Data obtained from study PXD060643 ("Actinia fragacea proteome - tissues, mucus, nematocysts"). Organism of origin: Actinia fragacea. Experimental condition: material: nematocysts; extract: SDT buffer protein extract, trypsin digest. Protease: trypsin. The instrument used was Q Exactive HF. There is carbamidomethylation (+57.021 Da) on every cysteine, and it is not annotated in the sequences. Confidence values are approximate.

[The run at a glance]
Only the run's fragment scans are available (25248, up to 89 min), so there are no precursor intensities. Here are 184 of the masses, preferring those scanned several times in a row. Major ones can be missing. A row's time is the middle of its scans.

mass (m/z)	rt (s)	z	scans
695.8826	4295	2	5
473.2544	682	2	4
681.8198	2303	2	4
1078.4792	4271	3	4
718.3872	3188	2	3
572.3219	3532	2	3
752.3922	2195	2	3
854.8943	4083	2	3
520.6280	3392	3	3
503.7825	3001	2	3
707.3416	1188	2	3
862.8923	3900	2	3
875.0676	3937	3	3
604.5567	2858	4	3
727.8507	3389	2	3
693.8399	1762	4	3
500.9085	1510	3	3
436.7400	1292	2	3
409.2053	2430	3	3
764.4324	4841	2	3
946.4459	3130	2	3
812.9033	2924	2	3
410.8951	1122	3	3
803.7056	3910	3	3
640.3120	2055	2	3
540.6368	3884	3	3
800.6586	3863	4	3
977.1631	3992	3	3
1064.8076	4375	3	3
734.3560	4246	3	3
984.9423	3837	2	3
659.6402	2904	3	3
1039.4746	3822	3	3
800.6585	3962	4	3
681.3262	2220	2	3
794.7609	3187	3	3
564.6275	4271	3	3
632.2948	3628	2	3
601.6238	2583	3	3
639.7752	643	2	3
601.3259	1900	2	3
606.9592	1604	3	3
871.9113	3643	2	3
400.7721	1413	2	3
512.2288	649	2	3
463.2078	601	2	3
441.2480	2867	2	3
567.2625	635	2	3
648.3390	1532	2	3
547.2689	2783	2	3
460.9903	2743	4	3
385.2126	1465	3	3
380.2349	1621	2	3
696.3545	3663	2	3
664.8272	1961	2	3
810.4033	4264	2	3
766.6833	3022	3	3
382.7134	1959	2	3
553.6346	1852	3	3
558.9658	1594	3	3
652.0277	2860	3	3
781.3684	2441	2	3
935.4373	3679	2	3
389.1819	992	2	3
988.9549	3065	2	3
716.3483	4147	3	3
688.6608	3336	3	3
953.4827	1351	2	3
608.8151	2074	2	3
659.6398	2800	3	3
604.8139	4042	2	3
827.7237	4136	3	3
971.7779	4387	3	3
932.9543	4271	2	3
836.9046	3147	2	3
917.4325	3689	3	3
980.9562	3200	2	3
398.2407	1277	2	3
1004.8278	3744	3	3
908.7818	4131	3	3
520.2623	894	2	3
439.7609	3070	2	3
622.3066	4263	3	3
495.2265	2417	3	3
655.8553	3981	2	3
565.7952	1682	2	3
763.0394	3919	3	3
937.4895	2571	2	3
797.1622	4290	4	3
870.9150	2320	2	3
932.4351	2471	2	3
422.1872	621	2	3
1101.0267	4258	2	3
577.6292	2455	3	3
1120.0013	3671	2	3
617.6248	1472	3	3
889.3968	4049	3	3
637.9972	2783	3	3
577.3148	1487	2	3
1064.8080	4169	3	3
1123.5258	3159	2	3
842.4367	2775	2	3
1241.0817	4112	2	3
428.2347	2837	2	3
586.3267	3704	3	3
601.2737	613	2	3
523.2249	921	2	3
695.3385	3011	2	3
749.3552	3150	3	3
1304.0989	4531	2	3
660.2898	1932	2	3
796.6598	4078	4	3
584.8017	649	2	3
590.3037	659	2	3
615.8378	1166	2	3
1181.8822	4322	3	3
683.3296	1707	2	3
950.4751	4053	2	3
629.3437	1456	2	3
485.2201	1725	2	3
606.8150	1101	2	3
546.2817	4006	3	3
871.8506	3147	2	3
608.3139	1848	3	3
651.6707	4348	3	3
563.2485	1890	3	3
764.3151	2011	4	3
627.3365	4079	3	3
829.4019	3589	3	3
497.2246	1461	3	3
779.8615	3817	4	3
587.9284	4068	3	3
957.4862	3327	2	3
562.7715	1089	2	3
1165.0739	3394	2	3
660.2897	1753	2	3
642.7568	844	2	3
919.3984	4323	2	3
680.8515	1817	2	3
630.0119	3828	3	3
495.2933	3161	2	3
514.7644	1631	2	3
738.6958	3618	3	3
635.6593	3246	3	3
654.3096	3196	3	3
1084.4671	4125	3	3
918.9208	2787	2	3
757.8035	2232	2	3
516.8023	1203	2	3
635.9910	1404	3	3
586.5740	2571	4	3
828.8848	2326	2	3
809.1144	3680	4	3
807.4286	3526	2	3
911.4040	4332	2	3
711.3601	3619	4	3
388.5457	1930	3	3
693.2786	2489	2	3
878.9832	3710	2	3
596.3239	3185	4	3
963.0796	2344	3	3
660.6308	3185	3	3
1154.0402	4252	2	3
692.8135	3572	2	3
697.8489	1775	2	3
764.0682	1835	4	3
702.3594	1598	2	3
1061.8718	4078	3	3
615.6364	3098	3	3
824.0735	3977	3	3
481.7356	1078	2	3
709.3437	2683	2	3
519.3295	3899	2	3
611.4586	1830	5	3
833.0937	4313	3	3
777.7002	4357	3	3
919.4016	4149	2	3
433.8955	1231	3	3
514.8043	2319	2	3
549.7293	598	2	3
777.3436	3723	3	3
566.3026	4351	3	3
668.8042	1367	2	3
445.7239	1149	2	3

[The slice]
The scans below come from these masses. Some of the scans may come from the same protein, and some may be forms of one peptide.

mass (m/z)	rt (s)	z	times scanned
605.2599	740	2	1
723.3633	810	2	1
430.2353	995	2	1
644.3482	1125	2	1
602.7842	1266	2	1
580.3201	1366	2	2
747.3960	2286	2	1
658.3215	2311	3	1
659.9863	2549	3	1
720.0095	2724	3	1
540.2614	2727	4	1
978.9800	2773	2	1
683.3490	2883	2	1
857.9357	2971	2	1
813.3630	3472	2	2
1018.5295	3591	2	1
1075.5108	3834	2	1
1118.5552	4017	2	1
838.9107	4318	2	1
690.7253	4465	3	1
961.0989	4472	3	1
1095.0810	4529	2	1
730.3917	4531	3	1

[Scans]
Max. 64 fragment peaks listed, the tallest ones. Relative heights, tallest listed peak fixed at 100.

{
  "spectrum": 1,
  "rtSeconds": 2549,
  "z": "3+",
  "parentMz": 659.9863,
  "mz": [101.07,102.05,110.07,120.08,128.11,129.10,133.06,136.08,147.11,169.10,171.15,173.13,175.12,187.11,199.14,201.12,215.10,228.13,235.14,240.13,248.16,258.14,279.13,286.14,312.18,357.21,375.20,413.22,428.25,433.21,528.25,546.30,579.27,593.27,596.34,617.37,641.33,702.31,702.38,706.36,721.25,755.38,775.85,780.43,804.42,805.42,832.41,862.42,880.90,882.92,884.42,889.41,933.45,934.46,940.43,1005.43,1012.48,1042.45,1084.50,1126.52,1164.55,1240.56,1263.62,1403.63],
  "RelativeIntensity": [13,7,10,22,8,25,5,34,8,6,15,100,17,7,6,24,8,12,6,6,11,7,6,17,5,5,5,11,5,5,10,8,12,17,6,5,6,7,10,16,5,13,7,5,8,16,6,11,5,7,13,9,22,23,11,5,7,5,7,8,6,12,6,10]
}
Interpretation: TVGGLFYNNQENLDTHR
Certainty: 99%
From: Myosin-3-like (LOC116298278, A0A6P8I4X8, Actinia tenebrosa)
Fragment annotation: 101.07: immonium Q, 102.05: immonium E, 110.07: immonium H, 120.08: immonium F, 136.08: immonium Y, 173.13: a2, 175.12: y1, 201.12: b2, 228.13: int(NL), 240.13: b3-H2O, 258.14: b3, 312.18: y2, 375.20: int(GGLF), 413.22: y3, 428.25: b5, 528.25: y4, 593.27: y15 3+, 641.33: y5, 702.31: y11 2+, 755.38: y6, 775.85: y12 2+, 880.90: y15-NH3 2+, 884.42: y7, 889.41: y15 2+, 1012.48: y8, 1126.52: y9, 1240.56: y10, 1403.63: y11

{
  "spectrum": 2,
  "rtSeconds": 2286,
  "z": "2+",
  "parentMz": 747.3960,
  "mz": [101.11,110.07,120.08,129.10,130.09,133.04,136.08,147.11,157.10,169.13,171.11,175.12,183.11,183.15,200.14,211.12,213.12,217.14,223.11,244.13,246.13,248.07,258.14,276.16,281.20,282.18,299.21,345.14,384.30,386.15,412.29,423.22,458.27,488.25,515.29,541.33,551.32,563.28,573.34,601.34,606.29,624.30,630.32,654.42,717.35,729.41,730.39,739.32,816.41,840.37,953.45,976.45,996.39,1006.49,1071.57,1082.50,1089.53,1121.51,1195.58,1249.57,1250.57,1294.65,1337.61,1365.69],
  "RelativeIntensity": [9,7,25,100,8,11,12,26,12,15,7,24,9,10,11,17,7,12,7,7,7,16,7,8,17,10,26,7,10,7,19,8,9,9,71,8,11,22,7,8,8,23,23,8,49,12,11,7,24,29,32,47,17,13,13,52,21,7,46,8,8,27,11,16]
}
Interpretation: KAVIELTDSNFEK
Certainty: 99%
From: protein disulfide-isomerase (LOC116298807, A0A6P8I3T1, Actinia tenebrosa)
Fragment annotation: 101.11: a1, 120.08: immonium F, 129.10: y1-H2O, 130.09: y1-NH3, 147.11: y1, 183.11: b2-NH3, 200.14: b2, 258.14: y2-H2O, 276.16: y2, 281.20: b3-H2O, 282.18: b3-NH3, 299.21: b3, 384.30: a4, 412.29: b4, 423.22: y3, 541.33: b5, 606.29: y5-H2O, 624.30: y5, 654.42: b6, 739.32: y6, 840.37: y7, 953.45: y8, 1071.57: b10, 1082.50: y9, 1195.58: y10, 1294.65: y11, 1365.69: y12

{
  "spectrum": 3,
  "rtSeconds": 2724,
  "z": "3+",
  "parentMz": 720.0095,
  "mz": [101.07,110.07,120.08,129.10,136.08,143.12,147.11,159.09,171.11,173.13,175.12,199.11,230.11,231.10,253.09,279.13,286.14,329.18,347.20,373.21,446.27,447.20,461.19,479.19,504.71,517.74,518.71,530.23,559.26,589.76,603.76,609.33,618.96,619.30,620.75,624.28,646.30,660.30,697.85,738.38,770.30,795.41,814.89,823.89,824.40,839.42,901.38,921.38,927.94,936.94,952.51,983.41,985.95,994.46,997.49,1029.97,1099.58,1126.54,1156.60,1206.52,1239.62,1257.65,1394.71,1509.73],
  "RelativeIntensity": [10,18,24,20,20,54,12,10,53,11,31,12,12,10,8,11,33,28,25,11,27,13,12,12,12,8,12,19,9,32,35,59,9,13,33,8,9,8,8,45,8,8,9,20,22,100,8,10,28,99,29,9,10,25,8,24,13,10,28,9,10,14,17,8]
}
Interpretation: VADPEHDHTGFLTEYVATR
Certainty: 99%
From: Mitogen-activated protein kinase (LOC116289672, A0A6P8H7T1, Actinia tenebrosa)
Fragment annotation: 110.07: immonium H, 120.08: immonium F, 136.08: immonium Y, 143.12: a2, 171.11: b2, 175.12: y1, 231.10: int(TE), 253.09: int(HD), 286.14: b3, 347.20: y3, 446.27: y4, 479.19: int(DPEH), 530.23: b10 2+, 603.76: b11 2+, 609.33: y5, 660.30: b12 2+, 697.85: y12 2+, 738.38: y6, 814.89: y14-H2O 2+, 823.89: y14 2+, 824.40: y14 2+ isotope, 839.42: y7, 901.38: b8, 927.94: y16-H2O 2+, 936.94: y16 2+, 952.51: y8, 985.95: y17-NH3 2+, 994.46: y17 2+, 1029.97: y18 2+, 1099.58: y9, 1156.60: y10, 1206.52: b11, 1257.65: y11, 1394.71: y12, 1509.73: y13

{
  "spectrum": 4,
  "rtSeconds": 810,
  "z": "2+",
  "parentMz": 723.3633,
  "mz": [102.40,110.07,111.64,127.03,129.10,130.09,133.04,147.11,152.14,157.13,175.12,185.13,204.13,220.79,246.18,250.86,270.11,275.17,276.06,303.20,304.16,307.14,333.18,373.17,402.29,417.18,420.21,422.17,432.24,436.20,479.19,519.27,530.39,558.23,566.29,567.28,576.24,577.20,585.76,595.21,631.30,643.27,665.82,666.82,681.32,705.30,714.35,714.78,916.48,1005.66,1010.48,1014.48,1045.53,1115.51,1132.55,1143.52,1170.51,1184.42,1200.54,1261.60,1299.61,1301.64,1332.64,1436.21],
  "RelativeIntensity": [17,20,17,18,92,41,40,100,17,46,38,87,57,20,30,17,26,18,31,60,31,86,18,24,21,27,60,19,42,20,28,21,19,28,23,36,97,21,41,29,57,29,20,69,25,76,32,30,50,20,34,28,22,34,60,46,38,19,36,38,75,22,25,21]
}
Interpretation: LAESEAQREEGVK
Certainty: 99%
From: Myosin-3-like (LOC116298278, A0A6P8I4X8, Actinia tenebrosa)
Fragment annotation: 129.10: y1-H2O, 130.09: y1-NH3, 147.11: y1, 157.13: a2, 185.13: b2, 246.18: y2, 303.20: y3, 432.24: y4, 631.30: y11 2+, 666.82: y12 2+, 714.35: precursor-H2O 2+, 916.48: y8, 1014.48: b9, 1045.53: y9, 1132.55: y10, 1143.52: b10, 1200.54: b11, 1261.60: y11, 1299.61: b12, 1332.64: y12

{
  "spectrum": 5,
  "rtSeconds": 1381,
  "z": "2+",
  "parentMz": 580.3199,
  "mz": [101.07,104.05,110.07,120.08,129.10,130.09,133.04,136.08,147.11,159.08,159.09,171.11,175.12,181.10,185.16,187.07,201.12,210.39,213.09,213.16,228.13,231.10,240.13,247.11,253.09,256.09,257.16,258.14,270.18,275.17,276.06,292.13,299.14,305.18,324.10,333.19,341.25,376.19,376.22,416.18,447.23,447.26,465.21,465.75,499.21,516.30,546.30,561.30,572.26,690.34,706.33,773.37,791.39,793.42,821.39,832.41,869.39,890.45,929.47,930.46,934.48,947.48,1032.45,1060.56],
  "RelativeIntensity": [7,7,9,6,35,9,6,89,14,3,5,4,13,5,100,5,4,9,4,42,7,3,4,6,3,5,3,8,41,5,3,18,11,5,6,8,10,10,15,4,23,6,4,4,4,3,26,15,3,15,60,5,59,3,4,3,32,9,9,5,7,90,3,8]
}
Interpretation: VLGVTENATQK
Certainty: 99%
From: DnaJ homolog subfamily C member 22 (LOC116288645, A0A6P8H7V8, Actinia tenebrosa)
Fragment annotation: 101.07: immonium Q, 129.10: y1-H2O, 130.09: y1-NH3, 147.11: y1, 171.11: int(LG), 185.16: a2, 201.12: int(VT), 213.09: int(TE-H2O), 213.16: b2, 231.10: int(TE), 257.16: y2-H2O, 258.14: y2-NH3, 270.18: b3, 275.17: y2, 376.22: y3, 416.18: int(TENA), 447.26: y4, 561.30: y5, 690.34: y6, 773.37: y7-H2O, 791.39: y7, 890.45: y8, 929.47: y9-H2O, 930.46: y9-NH3, 947.48: y9, 1060.56: y10

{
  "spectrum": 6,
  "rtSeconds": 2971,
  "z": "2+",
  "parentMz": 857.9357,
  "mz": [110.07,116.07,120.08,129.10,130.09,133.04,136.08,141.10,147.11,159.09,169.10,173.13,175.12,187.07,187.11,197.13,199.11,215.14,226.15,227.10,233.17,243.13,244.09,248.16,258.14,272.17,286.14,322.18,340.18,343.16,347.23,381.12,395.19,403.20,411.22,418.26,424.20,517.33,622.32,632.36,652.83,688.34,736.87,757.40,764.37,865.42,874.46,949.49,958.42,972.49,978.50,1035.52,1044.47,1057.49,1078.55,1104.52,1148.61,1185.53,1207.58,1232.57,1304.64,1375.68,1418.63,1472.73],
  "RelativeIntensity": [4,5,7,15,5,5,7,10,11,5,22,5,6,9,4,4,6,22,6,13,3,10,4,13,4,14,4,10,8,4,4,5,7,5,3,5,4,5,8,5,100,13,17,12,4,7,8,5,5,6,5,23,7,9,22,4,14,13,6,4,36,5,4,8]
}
Interpretation: EIPAPEGFNQDVAVTK
Certainty: 99%
From: Uncharacterized protein LOC116300485 isoform X1 (LOC116300485, A0A6P8ICD8, Actinia tenebrosa)
Fragment annotation: 120.08: immonium F, 129.10: y1-H2O, 130.09: y1-NH3, 141.10: int(PA-CO), 147.11: y1, 169.10: int(PA), 199.11: int(PE-CO), 215.14: a2, 227.10: int(PE), 243.13: b2, 244.09: int(QD), 248.16: y2, 286.14: int(DVA), 322.18: b3-H2O, 340.18: b3, 343.16: int(QDV), 347.23: y3, 395.19: int(PAPE), 411.22: b4, 418.26: y4, 517.33: y5, 632.36: y6, 652.83: y12 2+, 688.34: y13 2+, 736.87: y14 2+, 874.46: y8, 1078.55: y10, 1207.58: y11, 1304.64: y12, 1375.68: y13, 1472.73: y14
Probably co-isolated: ADCGYLGITQSTCIR (2+, m/z 857.89): 175.12: y1, 187.07: b2, 764.37: y6, 865.42: y7, 978.50: y8, 1035.52: y9, 1148.61: y10

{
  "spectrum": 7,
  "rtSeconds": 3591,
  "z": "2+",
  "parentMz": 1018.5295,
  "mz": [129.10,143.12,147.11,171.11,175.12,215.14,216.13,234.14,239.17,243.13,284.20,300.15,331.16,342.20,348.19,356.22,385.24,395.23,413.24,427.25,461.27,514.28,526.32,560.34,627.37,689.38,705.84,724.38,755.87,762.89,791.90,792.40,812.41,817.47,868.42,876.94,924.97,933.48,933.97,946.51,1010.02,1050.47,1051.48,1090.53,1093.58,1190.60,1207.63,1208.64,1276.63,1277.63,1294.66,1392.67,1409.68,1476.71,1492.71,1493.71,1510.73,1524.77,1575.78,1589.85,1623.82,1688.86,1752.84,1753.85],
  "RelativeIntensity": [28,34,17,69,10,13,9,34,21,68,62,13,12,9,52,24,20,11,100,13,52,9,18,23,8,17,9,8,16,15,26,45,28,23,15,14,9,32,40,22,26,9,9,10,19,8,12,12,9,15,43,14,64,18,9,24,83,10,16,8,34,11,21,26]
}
Interpretation: AVIELTDSNFEKEVLNSK
Certainty: 99%
From: protein disulfide-isomerase (LOC116298807, A0A6P8I3T1, Actinia tenebrosa)
Fragment annotation: 129.10: y1-H2O, 143.12: a2, 147.11: y1, 171.11: b2, 215.14: int(LT), 216.13: y2-H2O, 234.14: y2, 243.13: int(IE), 284.20: b3, 331.16: y3-NH3, 342.20: int(VIE), 348.19: y3, 356.22: int(IEL), 385.24: a4, 395.23: b4-H2O, 413.24: b4, 461.27: y4, 526.32: b5, 560.34: y5, 627.37: b6, 689.38: y6, 724.38: b7-H2O, 755.87: y13 2+, 812.41: y14 2+, 817.47: y7, 868.42: y15-NH3 2+, 876.94: y15 2+, 924.97: y16-NH3 2+, 933.48: y16 2+, 933.97: y16 2+ isotope, 946.51: y8, 1010.02: precursor-NH3 2+, 1090.53: b10, 1093.58: y9, 1190.60: y10-NH3, 1207.63: y10, 1208.64: y10 isotope, 1277.63: y11-NH3, 1294.66: y11, 1392.67: y12-NH3, 1409.68: y12, 1476.71: b13, 1492.71: y13-H2O, 1493.71: y13-NH3, 1510.73: y13, 1575.78: b14, 1623.82: y14, 1688.86: b15, 1752.84: y15, 1753.85: y15 isotope

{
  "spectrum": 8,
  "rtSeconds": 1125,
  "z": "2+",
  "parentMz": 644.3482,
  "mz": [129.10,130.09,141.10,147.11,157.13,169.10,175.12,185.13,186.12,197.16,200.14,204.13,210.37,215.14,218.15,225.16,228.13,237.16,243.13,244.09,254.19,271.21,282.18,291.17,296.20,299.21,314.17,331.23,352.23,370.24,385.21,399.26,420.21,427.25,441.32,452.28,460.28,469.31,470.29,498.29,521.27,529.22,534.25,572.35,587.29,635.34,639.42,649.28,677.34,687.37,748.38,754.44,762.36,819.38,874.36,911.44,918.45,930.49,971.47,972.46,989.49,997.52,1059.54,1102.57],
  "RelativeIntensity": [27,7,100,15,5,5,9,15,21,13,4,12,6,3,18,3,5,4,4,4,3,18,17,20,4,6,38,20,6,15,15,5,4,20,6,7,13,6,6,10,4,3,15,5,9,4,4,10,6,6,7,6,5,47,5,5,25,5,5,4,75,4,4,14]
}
Interpretation: KAVAM[Oxidation]LNM[Oxidation]HIK
Certainty: 35%
Next best: another sequence or form - 65%
From: Cyclic GMP-AMP synthase-like (LOC116295534, A0A6P8I2W2, Actinia tenebrosa), if the peptide is right
Fragment annotation: 129.10: y1-H2O, 130.09: y1-NH3, 147.11: y1, 200.14: b2, 271.21: a3, 282.18: b3-NH3, 299.21: b3, 352.23: b4-H2O, 370.24: b4, 635.34: precursor-H2O 2+, 918.45: y7, 972.46: y8-NH3, 989.49: y8

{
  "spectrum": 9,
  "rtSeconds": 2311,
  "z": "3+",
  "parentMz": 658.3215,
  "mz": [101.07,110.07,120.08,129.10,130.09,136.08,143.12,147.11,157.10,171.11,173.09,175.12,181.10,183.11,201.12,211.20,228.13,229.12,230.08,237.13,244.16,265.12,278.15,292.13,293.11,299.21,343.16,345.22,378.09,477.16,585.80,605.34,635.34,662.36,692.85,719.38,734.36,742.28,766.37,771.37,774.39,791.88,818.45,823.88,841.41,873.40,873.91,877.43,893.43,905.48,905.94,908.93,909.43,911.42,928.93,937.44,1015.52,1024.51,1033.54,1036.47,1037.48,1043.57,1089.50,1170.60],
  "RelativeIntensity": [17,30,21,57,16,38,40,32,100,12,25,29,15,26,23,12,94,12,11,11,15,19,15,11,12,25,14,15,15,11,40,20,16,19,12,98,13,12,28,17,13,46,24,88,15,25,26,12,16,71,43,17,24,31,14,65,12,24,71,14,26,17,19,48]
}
Interpretation: VGAVDM[Oxidation]DVHQSVGGPYGIR
Certainty: 99%
From: protein disulfide-isomerase (LOC116298807, A0A6P8I3T1, Actinia tenebrosa)
Fragment annotation: 101.07: immonium Q, 110.07: immonium H, 129.10: a2, 136.08: immonium Y, 143.12: int(AV-CO), 157.10: b2, 171.11: int(AV), 175.12: y1, 228.13: b3, 237.13: int(VH), 343.16: int(GAVD), 345.22: y3, 378.09: int(DM[Oxidation]D), 477.16: int(VDM[Oxidation]D), 585.80: y11 2+, 605.34: y5, 635.34: y12 2+, 662.36: y6, 692.85: y13 2+, 719.38: y7, 734.36: y14-CH4SO 2+, 766.37: y14 2+, 791.88: y15-CH4SO 2+, 818.45: y8, 823.88: y15 2+, 905.48: y9, 908.93: y17 2+, 909.43: y17 2+ isotope, 928.93: y18-NH3 2+, 937.44: y18 2+, 1033.54: y10, 1170.60: y11

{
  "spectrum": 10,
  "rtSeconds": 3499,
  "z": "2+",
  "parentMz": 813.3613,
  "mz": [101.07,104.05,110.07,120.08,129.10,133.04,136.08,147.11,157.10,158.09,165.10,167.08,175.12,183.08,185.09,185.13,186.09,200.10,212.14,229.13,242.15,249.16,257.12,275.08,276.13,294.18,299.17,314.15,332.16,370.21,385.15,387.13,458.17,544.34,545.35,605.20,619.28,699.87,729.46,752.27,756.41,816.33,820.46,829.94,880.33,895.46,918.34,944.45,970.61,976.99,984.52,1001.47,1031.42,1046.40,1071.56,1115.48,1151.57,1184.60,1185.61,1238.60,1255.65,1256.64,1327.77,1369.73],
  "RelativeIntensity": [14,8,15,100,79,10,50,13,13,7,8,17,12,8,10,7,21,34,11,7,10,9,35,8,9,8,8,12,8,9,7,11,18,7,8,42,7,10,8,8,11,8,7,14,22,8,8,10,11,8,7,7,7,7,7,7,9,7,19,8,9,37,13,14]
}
Interpretation: no reliable match

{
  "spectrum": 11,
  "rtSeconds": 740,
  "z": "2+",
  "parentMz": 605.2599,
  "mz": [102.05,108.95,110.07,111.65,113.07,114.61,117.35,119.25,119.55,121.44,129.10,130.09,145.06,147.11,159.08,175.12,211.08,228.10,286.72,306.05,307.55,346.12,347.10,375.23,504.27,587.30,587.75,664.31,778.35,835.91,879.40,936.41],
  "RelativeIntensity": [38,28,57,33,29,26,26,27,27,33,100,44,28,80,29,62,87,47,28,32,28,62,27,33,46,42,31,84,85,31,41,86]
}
Interpretation: DGTGTNCEVTR
Certainty: 99%
From: Tetratricopeptide repeat protein 38 (LOC116298811, A0A6P8I7E4, Actinia tenebrosa)
Fragment annotation: 102.05: immonium E, 145.06: a2, 175.12: y1, 375.23: y3, 504.27: y4, 664.31: y5, 778.35: y6, 879.40: y7, 936.41: y8

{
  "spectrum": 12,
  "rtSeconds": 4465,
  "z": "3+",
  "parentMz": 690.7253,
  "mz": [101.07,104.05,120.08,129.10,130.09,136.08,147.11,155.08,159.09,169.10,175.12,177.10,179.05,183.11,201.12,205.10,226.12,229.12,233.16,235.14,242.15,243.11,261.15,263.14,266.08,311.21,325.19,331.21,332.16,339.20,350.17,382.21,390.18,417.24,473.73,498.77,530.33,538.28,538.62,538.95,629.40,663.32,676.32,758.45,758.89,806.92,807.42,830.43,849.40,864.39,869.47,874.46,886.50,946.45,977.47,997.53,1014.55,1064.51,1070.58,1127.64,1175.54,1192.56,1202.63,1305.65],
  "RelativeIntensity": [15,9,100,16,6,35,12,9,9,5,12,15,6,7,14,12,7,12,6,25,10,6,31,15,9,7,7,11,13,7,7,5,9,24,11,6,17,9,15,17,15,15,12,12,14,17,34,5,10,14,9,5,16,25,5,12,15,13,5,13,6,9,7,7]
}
Interpretation: VYSVGVGPAIIQQEVLGVGGK
Certainty: 99%
From: Uncharacterized protein LOC116306994 (LOC116306994, A0A6P8J0J0, Actinia tenebrosa)
Fragment annotation: 101.07: immonium Q, 129.10: y1-H2O, 130.09: y1-NH3, 136.08: immonium Y, 147.11: y1, 226.12: int(GPA), 235.14: a2, 261.15: y3, 263.14: b2, 325.19: int(VGPA), 332.16: b3-H2O, 339.20: int(GPAI), 350.17: b3, 417.24: y5, 498.77: y10-H2O 2+, 530.33: y6, 629.40: y7, 830.43: b9, 869.47: y9-NH3, 886.50: y9, 997.53: y10-NH3, 1014.55: y10, 1127.64: y11

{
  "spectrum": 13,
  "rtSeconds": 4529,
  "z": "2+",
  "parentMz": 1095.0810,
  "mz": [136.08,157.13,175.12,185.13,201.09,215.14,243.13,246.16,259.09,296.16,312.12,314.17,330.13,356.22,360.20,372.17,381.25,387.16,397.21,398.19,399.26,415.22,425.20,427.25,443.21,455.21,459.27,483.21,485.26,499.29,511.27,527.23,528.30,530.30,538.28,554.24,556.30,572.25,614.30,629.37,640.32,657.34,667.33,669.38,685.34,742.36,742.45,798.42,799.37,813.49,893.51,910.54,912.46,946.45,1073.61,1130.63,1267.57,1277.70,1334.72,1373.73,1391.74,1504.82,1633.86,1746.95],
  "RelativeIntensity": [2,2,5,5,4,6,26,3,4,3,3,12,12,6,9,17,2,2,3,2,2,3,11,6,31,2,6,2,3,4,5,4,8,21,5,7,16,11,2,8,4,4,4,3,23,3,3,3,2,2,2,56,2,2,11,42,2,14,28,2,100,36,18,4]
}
Interpretation: LEEALEIGGFGYPALVAVNAR
Certainty: 99%
From: protein disulfide-isomerase (LOC116298807, A0A6P8I3T1, Actinia tenebrosa)
Fragment annotation: 136.08: immonium Y, 157.13: int(AL-CO), 175.12: y1, 185.13: int(AL), 201.09: int(EA), 215.14: a2, 243.13: b2, 246.16: y2, 259.09: int(EE), 296.16: int(EAL-H2O), 312.12: int(EEA-H2O), 314.17: int(EAL), 330.13: int(EEA), 356.22: int(LEI), 360.20: y3, 372.17: b3, 381.25: int(PALV), 415.22: a4, 425.20: b4-H2O, 427.25: int(ALEI), 443.21: b4, 459.27: y4, 528.30: a5, 530.30: y5, 538.28: b5-H2O, 556.30: b5, 629.37: y6, 657.34: a6, 667.33: b6-H2O, 685.34: b6, 742.45: y7, 798.42: b7, 813.49: y8, 893.51: y9-NH3, 910.54: y9, 912.46: b9, 1073.61: y10, 1130.63: y11, 1277.70: y12, 1334.72: y13, 1391.74: y14, 1504.82: y15, 1633.86: y16, 1746.95: y17

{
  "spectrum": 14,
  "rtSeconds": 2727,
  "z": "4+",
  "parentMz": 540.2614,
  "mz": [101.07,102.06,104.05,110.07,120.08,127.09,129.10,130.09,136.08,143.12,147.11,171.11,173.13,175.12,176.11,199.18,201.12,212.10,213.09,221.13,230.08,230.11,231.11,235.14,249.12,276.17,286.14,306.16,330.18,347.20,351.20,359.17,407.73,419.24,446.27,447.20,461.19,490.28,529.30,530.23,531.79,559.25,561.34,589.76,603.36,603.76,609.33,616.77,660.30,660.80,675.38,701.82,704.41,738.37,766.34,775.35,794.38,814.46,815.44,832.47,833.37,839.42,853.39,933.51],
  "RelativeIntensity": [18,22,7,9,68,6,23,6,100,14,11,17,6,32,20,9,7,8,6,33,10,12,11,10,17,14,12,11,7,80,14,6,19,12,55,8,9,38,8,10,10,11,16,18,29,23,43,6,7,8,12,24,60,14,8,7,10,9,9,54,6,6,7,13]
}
The same neutral mass as scan 3, in a different charge state and at about the same time. The peaks in common include that scan's b11 2+, b12 2+, y1, y3, y4, y5, y6 and y7.
Interpretation: VADPEHDHTGFLTEYVATR
Certainty: 99%
From: Mitogen-activated protein kinase (LOC116289672, A0A6P8H7T1, Actinia tenebrosa)
Fragment annotation: 102.06: immonium E, 110.07: immonium H, 120.08: immonium F, 136.08: immonium Y, 143.12: a2, 171.11: b2, 175.12: y1, 213.09: int(DP), 276.17: y2, 286.14: b3, 330.18: y3-NH3, 347.20: y3, 446.27: y4, 530.23: b10 2+, 603.76: b11 2+, 609.33: y5, 660.30: b12 2+, 660.80: b12 2+ isotope, 701.82: b13-H2O 2+, 738.37: y6, 766.34: b14-H2O 2+, 775.35: b14 2+, 839.42: y7
Probably co-isolated: DNYKPNTLNPIFGK (3+, m/z 540.95): 147.11: y1, 230.08: b2, 351.20: y3, 561.34: y5, 675.38: y6, 833.37: b7

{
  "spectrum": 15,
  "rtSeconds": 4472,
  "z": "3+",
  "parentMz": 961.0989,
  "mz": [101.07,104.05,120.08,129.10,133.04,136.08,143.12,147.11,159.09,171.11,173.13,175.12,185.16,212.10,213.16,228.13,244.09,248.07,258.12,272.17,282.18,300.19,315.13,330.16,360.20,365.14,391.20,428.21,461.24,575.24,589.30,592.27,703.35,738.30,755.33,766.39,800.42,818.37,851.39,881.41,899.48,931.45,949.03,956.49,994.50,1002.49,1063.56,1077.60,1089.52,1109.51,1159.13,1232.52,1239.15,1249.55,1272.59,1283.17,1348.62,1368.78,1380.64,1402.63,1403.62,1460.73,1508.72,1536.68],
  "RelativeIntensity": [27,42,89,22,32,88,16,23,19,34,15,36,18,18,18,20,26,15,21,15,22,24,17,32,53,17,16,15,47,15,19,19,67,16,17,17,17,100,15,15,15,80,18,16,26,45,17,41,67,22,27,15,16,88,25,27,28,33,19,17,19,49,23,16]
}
Interpretation: YSNLNYIGEGAYGMVCSALDNQTGQR
Certainty: 99%
From: Mitogen-activated protein kinase (LOC116289672, A0A6P8H7T1, Actinia tenebrosa)
Fragment annotation: 101.07: immonium Q, 104.05: immonium M, 133.04: immonium C(cam), 136.08: immonium Y, 143.12: int(IG-CO), 171.11: int(IG), 175.12: y1, 228.13: int(NL), 244.09: int(GEG), 248.07: int(CS), 315.13: int(GEGA), 360.20: y3, 365.14: b3, 391.20: int(LNY), 461.24: y4, 575.24: b5-NH3, 589.30: y5, 592.27: b5, 703.35: y6, 738.30: b6-NH3, 755.33: b6, 818.37: y7, 851.39: b7-NH3, 931.45: y8, 1002.49: y9, 1089.52: y10, 1232.52: y11-NH3, 1249.55: y11, 1348.62: y12, 1402.63: b13, 1403.62: b13 isotope, 1536.68: y14

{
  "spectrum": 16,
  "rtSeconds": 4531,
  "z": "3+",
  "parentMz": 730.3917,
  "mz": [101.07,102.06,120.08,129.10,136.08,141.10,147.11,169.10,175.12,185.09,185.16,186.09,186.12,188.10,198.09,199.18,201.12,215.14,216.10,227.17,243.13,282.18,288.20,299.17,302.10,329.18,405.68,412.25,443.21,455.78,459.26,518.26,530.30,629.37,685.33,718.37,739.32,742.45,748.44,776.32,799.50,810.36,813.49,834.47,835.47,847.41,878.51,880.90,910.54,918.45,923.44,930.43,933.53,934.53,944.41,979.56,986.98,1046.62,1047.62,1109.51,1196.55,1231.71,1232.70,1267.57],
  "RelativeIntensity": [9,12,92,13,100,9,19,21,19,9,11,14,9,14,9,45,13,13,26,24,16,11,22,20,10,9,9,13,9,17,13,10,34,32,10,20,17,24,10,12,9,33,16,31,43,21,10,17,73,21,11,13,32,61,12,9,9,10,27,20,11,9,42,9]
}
The same neutral mass as scan 13, at another charge and at about the same time. The peaks in common include that scan's b6, y1, y4, y5, y6, y7, y8 and y9.
Interpretation: LEEALEIGGFGYPALVAVNAR
Certainty: 99%
From: protein disulfide-isomerase (LOC116298807, A0A6P8I3T1, Actinia tenebrosa)
Fragment annotation: 102.06: immonium E, 120.08: immonium F, 136.08: immonium Y, 175.12: y1, 215.14: a2, 243.13: b2, 282.18: int(PAL), 443.21: b4, 455.78: y9 2+, 459.26: y4, 530.30: y5, 629.37: y6, 685.33: b6, 742.45: y7, 813.49: y8, 910.54: y9

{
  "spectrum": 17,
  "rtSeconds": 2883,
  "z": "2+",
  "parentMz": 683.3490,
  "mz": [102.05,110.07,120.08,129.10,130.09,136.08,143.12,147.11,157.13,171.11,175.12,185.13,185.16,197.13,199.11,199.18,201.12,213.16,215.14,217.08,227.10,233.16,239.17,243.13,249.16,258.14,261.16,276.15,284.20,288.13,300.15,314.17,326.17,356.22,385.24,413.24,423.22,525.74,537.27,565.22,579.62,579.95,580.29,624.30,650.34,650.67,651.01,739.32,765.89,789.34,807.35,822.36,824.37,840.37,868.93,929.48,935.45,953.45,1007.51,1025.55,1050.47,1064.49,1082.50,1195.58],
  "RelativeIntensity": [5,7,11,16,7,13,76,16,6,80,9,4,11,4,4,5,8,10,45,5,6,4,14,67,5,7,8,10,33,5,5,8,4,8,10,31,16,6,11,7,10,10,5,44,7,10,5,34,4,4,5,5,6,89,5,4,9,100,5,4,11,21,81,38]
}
Compared with scan 2, this peptide measures about 128.09 Da lighter. Recurring here: that scan's y2, y3, y5, y6, y7, y8, y9 and y10. Shifted by that mass: scan 2's b3 to 171.11 (b2 here), b4 to 284.20 (b3 here), b5 to 413.24 (b4 here).
Interpretation: AVIELTDSNFEK
Certainty: 99%
From: protein disulfide-isomerase (LOC116298807, A0A6P8I3T1, Actinia tenebrosa)
Fragment annotation: 102.05: immonium E, 120.08: immonium F, 129.10: y1-H2O, 130.09: y1-NH3, 143.12: a2, 147.11: y1, 171.11: b2, 185.16: int(VI-CO), 197.13: int(LT-H2O), 213.16: int(VI), 215.14: int(LT), 217.08: int(TD), 243.13: int(IE), 258.14: y2-H2O, 276.15: y2, 284.20: b3, 356.22: int(IEL), 385.24: a4, 413.24: b4, 423.22: y3, 537.27: y4, 624.30: y5, 739.32: y6, 822.36: y7-H2O, 840.37: y7, 935.45: y8-H2O, 953.45: y8, 1064.49: y9-H2O, 1082.50: y9, 1195.58: y10

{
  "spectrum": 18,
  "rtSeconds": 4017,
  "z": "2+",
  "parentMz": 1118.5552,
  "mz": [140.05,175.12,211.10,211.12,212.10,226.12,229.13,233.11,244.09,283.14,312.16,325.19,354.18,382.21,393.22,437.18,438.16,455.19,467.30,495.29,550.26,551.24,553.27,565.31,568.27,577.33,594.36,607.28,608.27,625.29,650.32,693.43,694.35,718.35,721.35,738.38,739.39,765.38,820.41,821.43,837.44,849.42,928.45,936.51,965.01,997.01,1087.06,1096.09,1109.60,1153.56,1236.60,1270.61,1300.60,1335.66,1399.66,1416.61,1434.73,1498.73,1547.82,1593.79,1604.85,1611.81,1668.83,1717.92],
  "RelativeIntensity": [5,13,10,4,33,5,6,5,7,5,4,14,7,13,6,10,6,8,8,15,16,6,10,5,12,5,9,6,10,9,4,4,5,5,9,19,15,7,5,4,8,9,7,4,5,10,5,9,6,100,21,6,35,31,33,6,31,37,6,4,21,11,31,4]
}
Interpretation: no confident match

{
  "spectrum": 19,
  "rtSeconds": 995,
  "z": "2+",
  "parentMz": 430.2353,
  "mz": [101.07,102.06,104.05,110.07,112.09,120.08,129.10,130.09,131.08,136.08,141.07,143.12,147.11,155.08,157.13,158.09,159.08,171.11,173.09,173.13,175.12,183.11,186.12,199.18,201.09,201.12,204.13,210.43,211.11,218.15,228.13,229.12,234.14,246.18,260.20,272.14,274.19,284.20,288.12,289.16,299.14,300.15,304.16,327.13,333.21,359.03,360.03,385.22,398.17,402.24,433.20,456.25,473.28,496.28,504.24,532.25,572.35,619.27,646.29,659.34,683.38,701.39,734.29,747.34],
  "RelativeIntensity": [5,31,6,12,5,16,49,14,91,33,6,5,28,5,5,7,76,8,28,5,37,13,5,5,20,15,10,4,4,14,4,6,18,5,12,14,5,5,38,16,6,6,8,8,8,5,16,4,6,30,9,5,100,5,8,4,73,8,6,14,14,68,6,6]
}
Interpretation: SAEVALNR
Certainty: 99%
From: Myosin-3-like (LOC116298278, A0A6P8I4X8, Actinia tenebrosa)
Fragment annotation: 102.06: immonium E, 112.09: immonium R-NH3, 131.08: a2, 141.07: b2-H2O, 143.12: int(VA-CO), 158.09: y1-NH3, 159.08: b2, 171.11: int(VA), 173.09: int(AE-CO), 175.12: y1, 201.09: int(AE), 201.12: int(EV-CO), 211.11: int(EV-H2O), 228.13: int(LN), 229.12: int(EV), 272.14: y2-NH3, 284.20: int(VAL), 288.12: b3, 289.16: y2, 300.15: int(AEV), 385.22: y3-NH3, 402.24: y3, 456.25: y4-NH3, 473.28: y4, 572.35: y5, 683.38: y6-H2O, 701.39: y6

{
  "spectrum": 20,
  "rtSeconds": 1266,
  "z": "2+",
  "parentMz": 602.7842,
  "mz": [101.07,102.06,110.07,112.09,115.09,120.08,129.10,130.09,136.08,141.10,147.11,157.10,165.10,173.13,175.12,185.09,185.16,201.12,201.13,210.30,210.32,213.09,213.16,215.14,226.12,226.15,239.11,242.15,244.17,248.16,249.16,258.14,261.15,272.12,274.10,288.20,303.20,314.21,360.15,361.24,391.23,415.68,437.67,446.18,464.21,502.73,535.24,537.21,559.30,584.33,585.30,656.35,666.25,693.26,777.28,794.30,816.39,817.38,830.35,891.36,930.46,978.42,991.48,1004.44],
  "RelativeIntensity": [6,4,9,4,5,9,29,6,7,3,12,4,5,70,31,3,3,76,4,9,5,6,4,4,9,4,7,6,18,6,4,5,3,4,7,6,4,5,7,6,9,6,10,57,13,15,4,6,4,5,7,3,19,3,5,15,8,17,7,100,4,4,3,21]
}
Interpretation: TVLPQECSDR
Certainty: 99%
From: Syntaxin-binding protein 5-like isoform X1 (LOC116307650, A0A6P8J1K5, Actinia tenebrosa)
Fragment annotation: 101.07: immonium Q, 102.06: immonium E, 112.09: immonium R-NH3, 173.13: a2, 175.12: y1, 185.16: int(VL-CO), 201.12: b2, 213.16: int(VL), 226.12: int(PQ), 314.21: b3, 360.15: y3-NH3, 437.67: y7-NH3 2+, 446.18: y7 2+, 502.73: y8 2+, 537.21: y4, 666.25: y5, 777.28: y6-NH3, 794.30: y6, 891.36: y7, 1004.44: y8

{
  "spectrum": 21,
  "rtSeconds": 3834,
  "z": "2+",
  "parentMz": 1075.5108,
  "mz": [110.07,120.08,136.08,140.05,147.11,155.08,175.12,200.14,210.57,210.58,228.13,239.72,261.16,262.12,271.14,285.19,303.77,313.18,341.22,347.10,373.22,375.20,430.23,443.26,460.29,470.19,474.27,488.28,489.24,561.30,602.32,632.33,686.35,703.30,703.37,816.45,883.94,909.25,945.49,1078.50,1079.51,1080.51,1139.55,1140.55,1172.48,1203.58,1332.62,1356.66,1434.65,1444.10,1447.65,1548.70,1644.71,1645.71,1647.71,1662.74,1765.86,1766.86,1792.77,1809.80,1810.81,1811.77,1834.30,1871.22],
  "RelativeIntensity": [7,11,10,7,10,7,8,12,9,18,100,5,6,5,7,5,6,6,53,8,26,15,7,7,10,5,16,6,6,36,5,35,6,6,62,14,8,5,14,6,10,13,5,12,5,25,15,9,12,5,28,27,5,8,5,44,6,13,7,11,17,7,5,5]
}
Interpretation: INLFNTDEEEEIAASTPTR
Certainty: 90%
From: Protein OSCP1-like (LOC116303898, A0A6P8IR72, Actinia tenebrosa)
Fragment annotation: 120.08: immonium F, 175.12: y1, 200.14: a2, 228.13: b2, 261.16: int(LF), 262.12: int(FN), 341.22: b3, 373.22: y3, 375.20: int(NLF), 460.29: a4, 474.27: y4, 488.28: b4, 489.24: int(NLFN), 561.30: y5, 602.32: b5, 632.33: y6, 686.35: b6-NH3, 703.37: b6, 816.45: y8, 945.49: y9, 1203.58: y11, 1332.62: y12, 1447.65: b12, 1548.70: y14, 1645.71: y15-NH3, 1662.74: y15, 1792.77: y16-NH3, 1809.80: y16, 1810.81: y16 isotope

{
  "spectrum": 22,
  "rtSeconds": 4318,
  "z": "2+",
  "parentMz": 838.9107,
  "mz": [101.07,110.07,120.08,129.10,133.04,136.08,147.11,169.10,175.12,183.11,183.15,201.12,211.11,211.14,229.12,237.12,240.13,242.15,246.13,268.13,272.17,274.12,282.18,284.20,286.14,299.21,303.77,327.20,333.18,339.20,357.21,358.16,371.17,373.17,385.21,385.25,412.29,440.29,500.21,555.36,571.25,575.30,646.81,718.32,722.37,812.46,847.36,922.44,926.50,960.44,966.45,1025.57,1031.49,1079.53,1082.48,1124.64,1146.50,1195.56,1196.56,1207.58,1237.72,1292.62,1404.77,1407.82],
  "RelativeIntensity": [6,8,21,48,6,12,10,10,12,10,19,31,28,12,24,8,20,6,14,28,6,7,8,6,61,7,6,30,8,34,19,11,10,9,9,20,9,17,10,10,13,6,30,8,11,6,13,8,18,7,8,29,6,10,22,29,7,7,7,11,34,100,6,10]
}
Interpretation: EVGVPLCEAFELADK
Certainty: 99%
From: Tetratricopeptide repeat protein 38 (LOC116298811, A0A6P8I7E4, Actinia tenebrosa)
Fragment annotation: 120.08: immonium F, 129.10: y1-H2O, 133.04: immonium C(cam), 147.11: y1, 201.12: a2, 211.11: b2-H2O, 229.12: b2, 268.13: b3-H2O, 286.14: b3, 333.18: y3, 357.21: a4, 371.17: int(PLC), 385.21: b4, 500.21: int(PLCE), 571.25: int(PLCEA), 575.30: y5, 646.81: y11 2+, 718.32: int(PLCEAF), 722.37: y6, 922.44: y8, 1082.48: y9, 1195.56: y10, 1196.56: y10 isotope, 1292.62: y11

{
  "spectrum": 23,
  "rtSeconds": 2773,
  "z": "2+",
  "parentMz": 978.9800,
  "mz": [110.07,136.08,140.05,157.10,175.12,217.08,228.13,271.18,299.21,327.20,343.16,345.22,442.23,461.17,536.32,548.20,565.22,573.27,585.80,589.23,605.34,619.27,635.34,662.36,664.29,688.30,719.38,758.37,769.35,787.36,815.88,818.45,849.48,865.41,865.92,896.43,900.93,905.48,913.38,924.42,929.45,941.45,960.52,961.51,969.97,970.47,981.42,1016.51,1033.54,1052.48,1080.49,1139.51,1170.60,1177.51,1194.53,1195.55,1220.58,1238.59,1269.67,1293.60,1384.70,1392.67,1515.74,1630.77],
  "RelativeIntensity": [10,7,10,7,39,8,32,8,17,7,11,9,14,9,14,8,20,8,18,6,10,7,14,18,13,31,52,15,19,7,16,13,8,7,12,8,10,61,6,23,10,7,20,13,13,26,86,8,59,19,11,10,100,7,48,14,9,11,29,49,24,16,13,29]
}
Compared with scan 9, this peptide measures about 16.00 Da lighter. Recurring here: scan 9's y6, y7, y8, y9, y10, y11, y11 2+ and y12 2+. Moved by the same mass, divided by the ion's charge: scan 9's y14 2+ to 758.37, y15 2+ to 815.88, y17 2+ to 900.93, y18 2+ to 929.45.
Interpretation: VGAVDMDVHQSVGGPYGIR
Certainty: 99%
From: protein disulfide-isomerase (LOC116298807, A0A6P8I3T1, Actinia tenebrosa)
Fragment annotation: 110.07: immonium H, 136.08: immonium Y, 157.10: b2, 175.12: y1, 228.13: b3, 271.18: y2-NH3, 299.21: a4, 327.20: b4, 343.16: int(GAVD), 345.22: y3, 442.23: b5, 461.17: int(VDMD), 573.27: b6, 585.80: y11 2+, 605.34: y5, 635.34: y12 2+, 662.36: y6, 688.30: b7, 719.38: y7, 758.37: y14 2+, 769.35: b8-H2O, 787.36: b8, 815.88: y15 2+, 818.45: y8, 865.41: y16 2+, 865.92: y16 2+ isotope, 896.43: a9, 900.93: y17 2+, 905.48: y9, 924.42: b9, 929.45: y18 2+, 969.97: precursor-H2O 2+, 970.47: precursor-NH3 2+, 1016.51: y10-NH3, 1033.54: y10, 1052.48: b10, 1139.51: b11, 1170.60: y11, 1220.58: b12-H2O, 1238.59: b12, 1269.67: y12, 1384.70: y13, 1515.74: y14, 1630.77: y15
Probably co-isolated: SEYNAVVNVPDTNYSER (2+, m/z 978.95): 217.08: b2, 565.22: b5, 664.29: b6, 981.42: y8, 1080.49: y9, 1194.53: y10, 1293.60: y11, 1392.67: y12

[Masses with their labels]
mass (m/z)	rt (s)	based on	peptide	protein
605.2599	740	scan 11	DGTGTNCEVTR	Tetratricopeptide repeat protein 38 (A0A6P8I7E4)
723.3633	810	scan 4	LAESEAQREEGVK	Myosin-3-like (A0A6P8I4X8)
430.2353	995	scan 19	SAEVALNR	Myosin-3-like (A0A6P8I4X8)
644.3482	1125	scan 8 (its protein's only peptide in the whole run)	KAVAM[Oxidation]LNM[Oxidation]HIK (only a guess)	Cyclic GMP-AMP synthase-like (A0A6P8I2W2), if the peptide is right (rests on one peptide)
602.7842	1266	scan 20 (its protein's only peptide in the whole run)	TVLPQECSDR	Syntaxin-binding protein 5-like isoform X1 (A0A6P8J1K5) (rests on one peptide)
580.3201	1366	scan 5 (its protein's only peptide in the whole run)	VLGVTENATQK	DnaJ homolog subfamily C member 22 (A0A6P8H7V8) (rests on one peptide)
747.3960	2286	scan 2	KAVIELTDSNFEK	protein disulfide-isomerase (A0A6P8I3T1)
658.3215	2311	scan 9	VGAVDM[Oxidation]DVHQSVGGPYGIR	protein disulfide-isomerase (A0A6P8I3T1)
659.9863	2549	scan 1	TVGGLFYNNQENLDTHR	Myosin-3-like (A0A6P8I4X8)
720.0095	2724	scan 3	VADPEHDHTGFLTEYVATR	Mitogen-activated protein kinase (A0A6P8H7T1)
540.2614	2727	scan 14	VADPEHDHTGFLTEYVATR	Mitogen-activated protein kinase (A0A6P8H7T1)
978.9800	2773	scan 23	VGAVDMDVHQSVGGPYGIR	protein disulfide-isomerase (A0A6P8I3T1)
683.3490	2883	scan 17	AVIELTDSNFEK	protein disulfide-isomerase (A0A6P8I3T1)
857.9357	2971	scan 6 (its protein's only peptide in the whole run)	EIPAPEGFNQDVAVTK	Uncharacterized protein LOC116300485 isoform X1 (A0A6P8ICD8) (rests on one peptide)
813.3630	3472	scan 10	not assigned	-
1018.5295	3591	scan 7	AVIELTDSNFEKEVLNSK	protein disulfide-isomerase (A0A6P8I3T1)
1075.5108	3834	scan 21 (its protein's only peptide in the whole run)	INLFNTDEEEEIAASTPTR	Protein OSCP1-like (A0A6P8IR72) (rests on one peptide)
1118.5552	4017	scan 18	not assigned	-
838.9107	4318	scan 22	EVGVPLCEAFELADK	Tetratricopeptide repeat protein 38 (A0A6P8I7E4)
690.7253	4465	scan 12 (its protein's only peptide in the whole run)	VYSVGVGPAIIQQEVLGVGGK	Uncharacterized protein LOC116306994 (A0A6P8J0J0) (rests on one peptide)
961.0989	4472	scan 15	YSNLNYIGEGAYGMVCSALDNQTGQR	Mitogen-activated protein kinase (A0A6P8H7T1)
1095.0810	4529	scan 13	LEEALEIGGFGYPALVAVNAR	protein disulfide-isomerase (A0A6P8I3T1)
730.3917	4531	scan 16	LEEALEIGGFGYPALVAVNAR	protein disulfide-isomerase (A0A6P8I3T1)

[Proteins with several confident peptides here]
- Scans 1, 4 and 19: 3 peptides of Myosin-3-like (LOC116298278, A0A6P8I4X8, Actinia tenebrosa). These scans cover residues 58-74, 186-198 and 272-279 of its 530 residues.
- Scans 2, 7, 9, 13, 16, 17 and 23: 5 peptides of protein disulfide-isomerase (LOC116298807, A0A6P8I3T1, Actinia tenebrosa). These scans cover residues 77-95, 157-175 and 342-362 of its 439 residues.
- Scans 3, 14 and 15: 2 peptides of Mitogen-activated protein kinase (LOC116289672, A0A6P8H7T1, Actinia tenebrosa). These scans cover residues 25-50 and 173-191 of its 362 residues.
- Scans 11 and 22: 2 peptides of Tetratricopeptide repeat protein 38 (LOC116298811, A0A6P8I7E4, Actinia tenebrosa). These scans cover residues 362-387 of its 467 residues.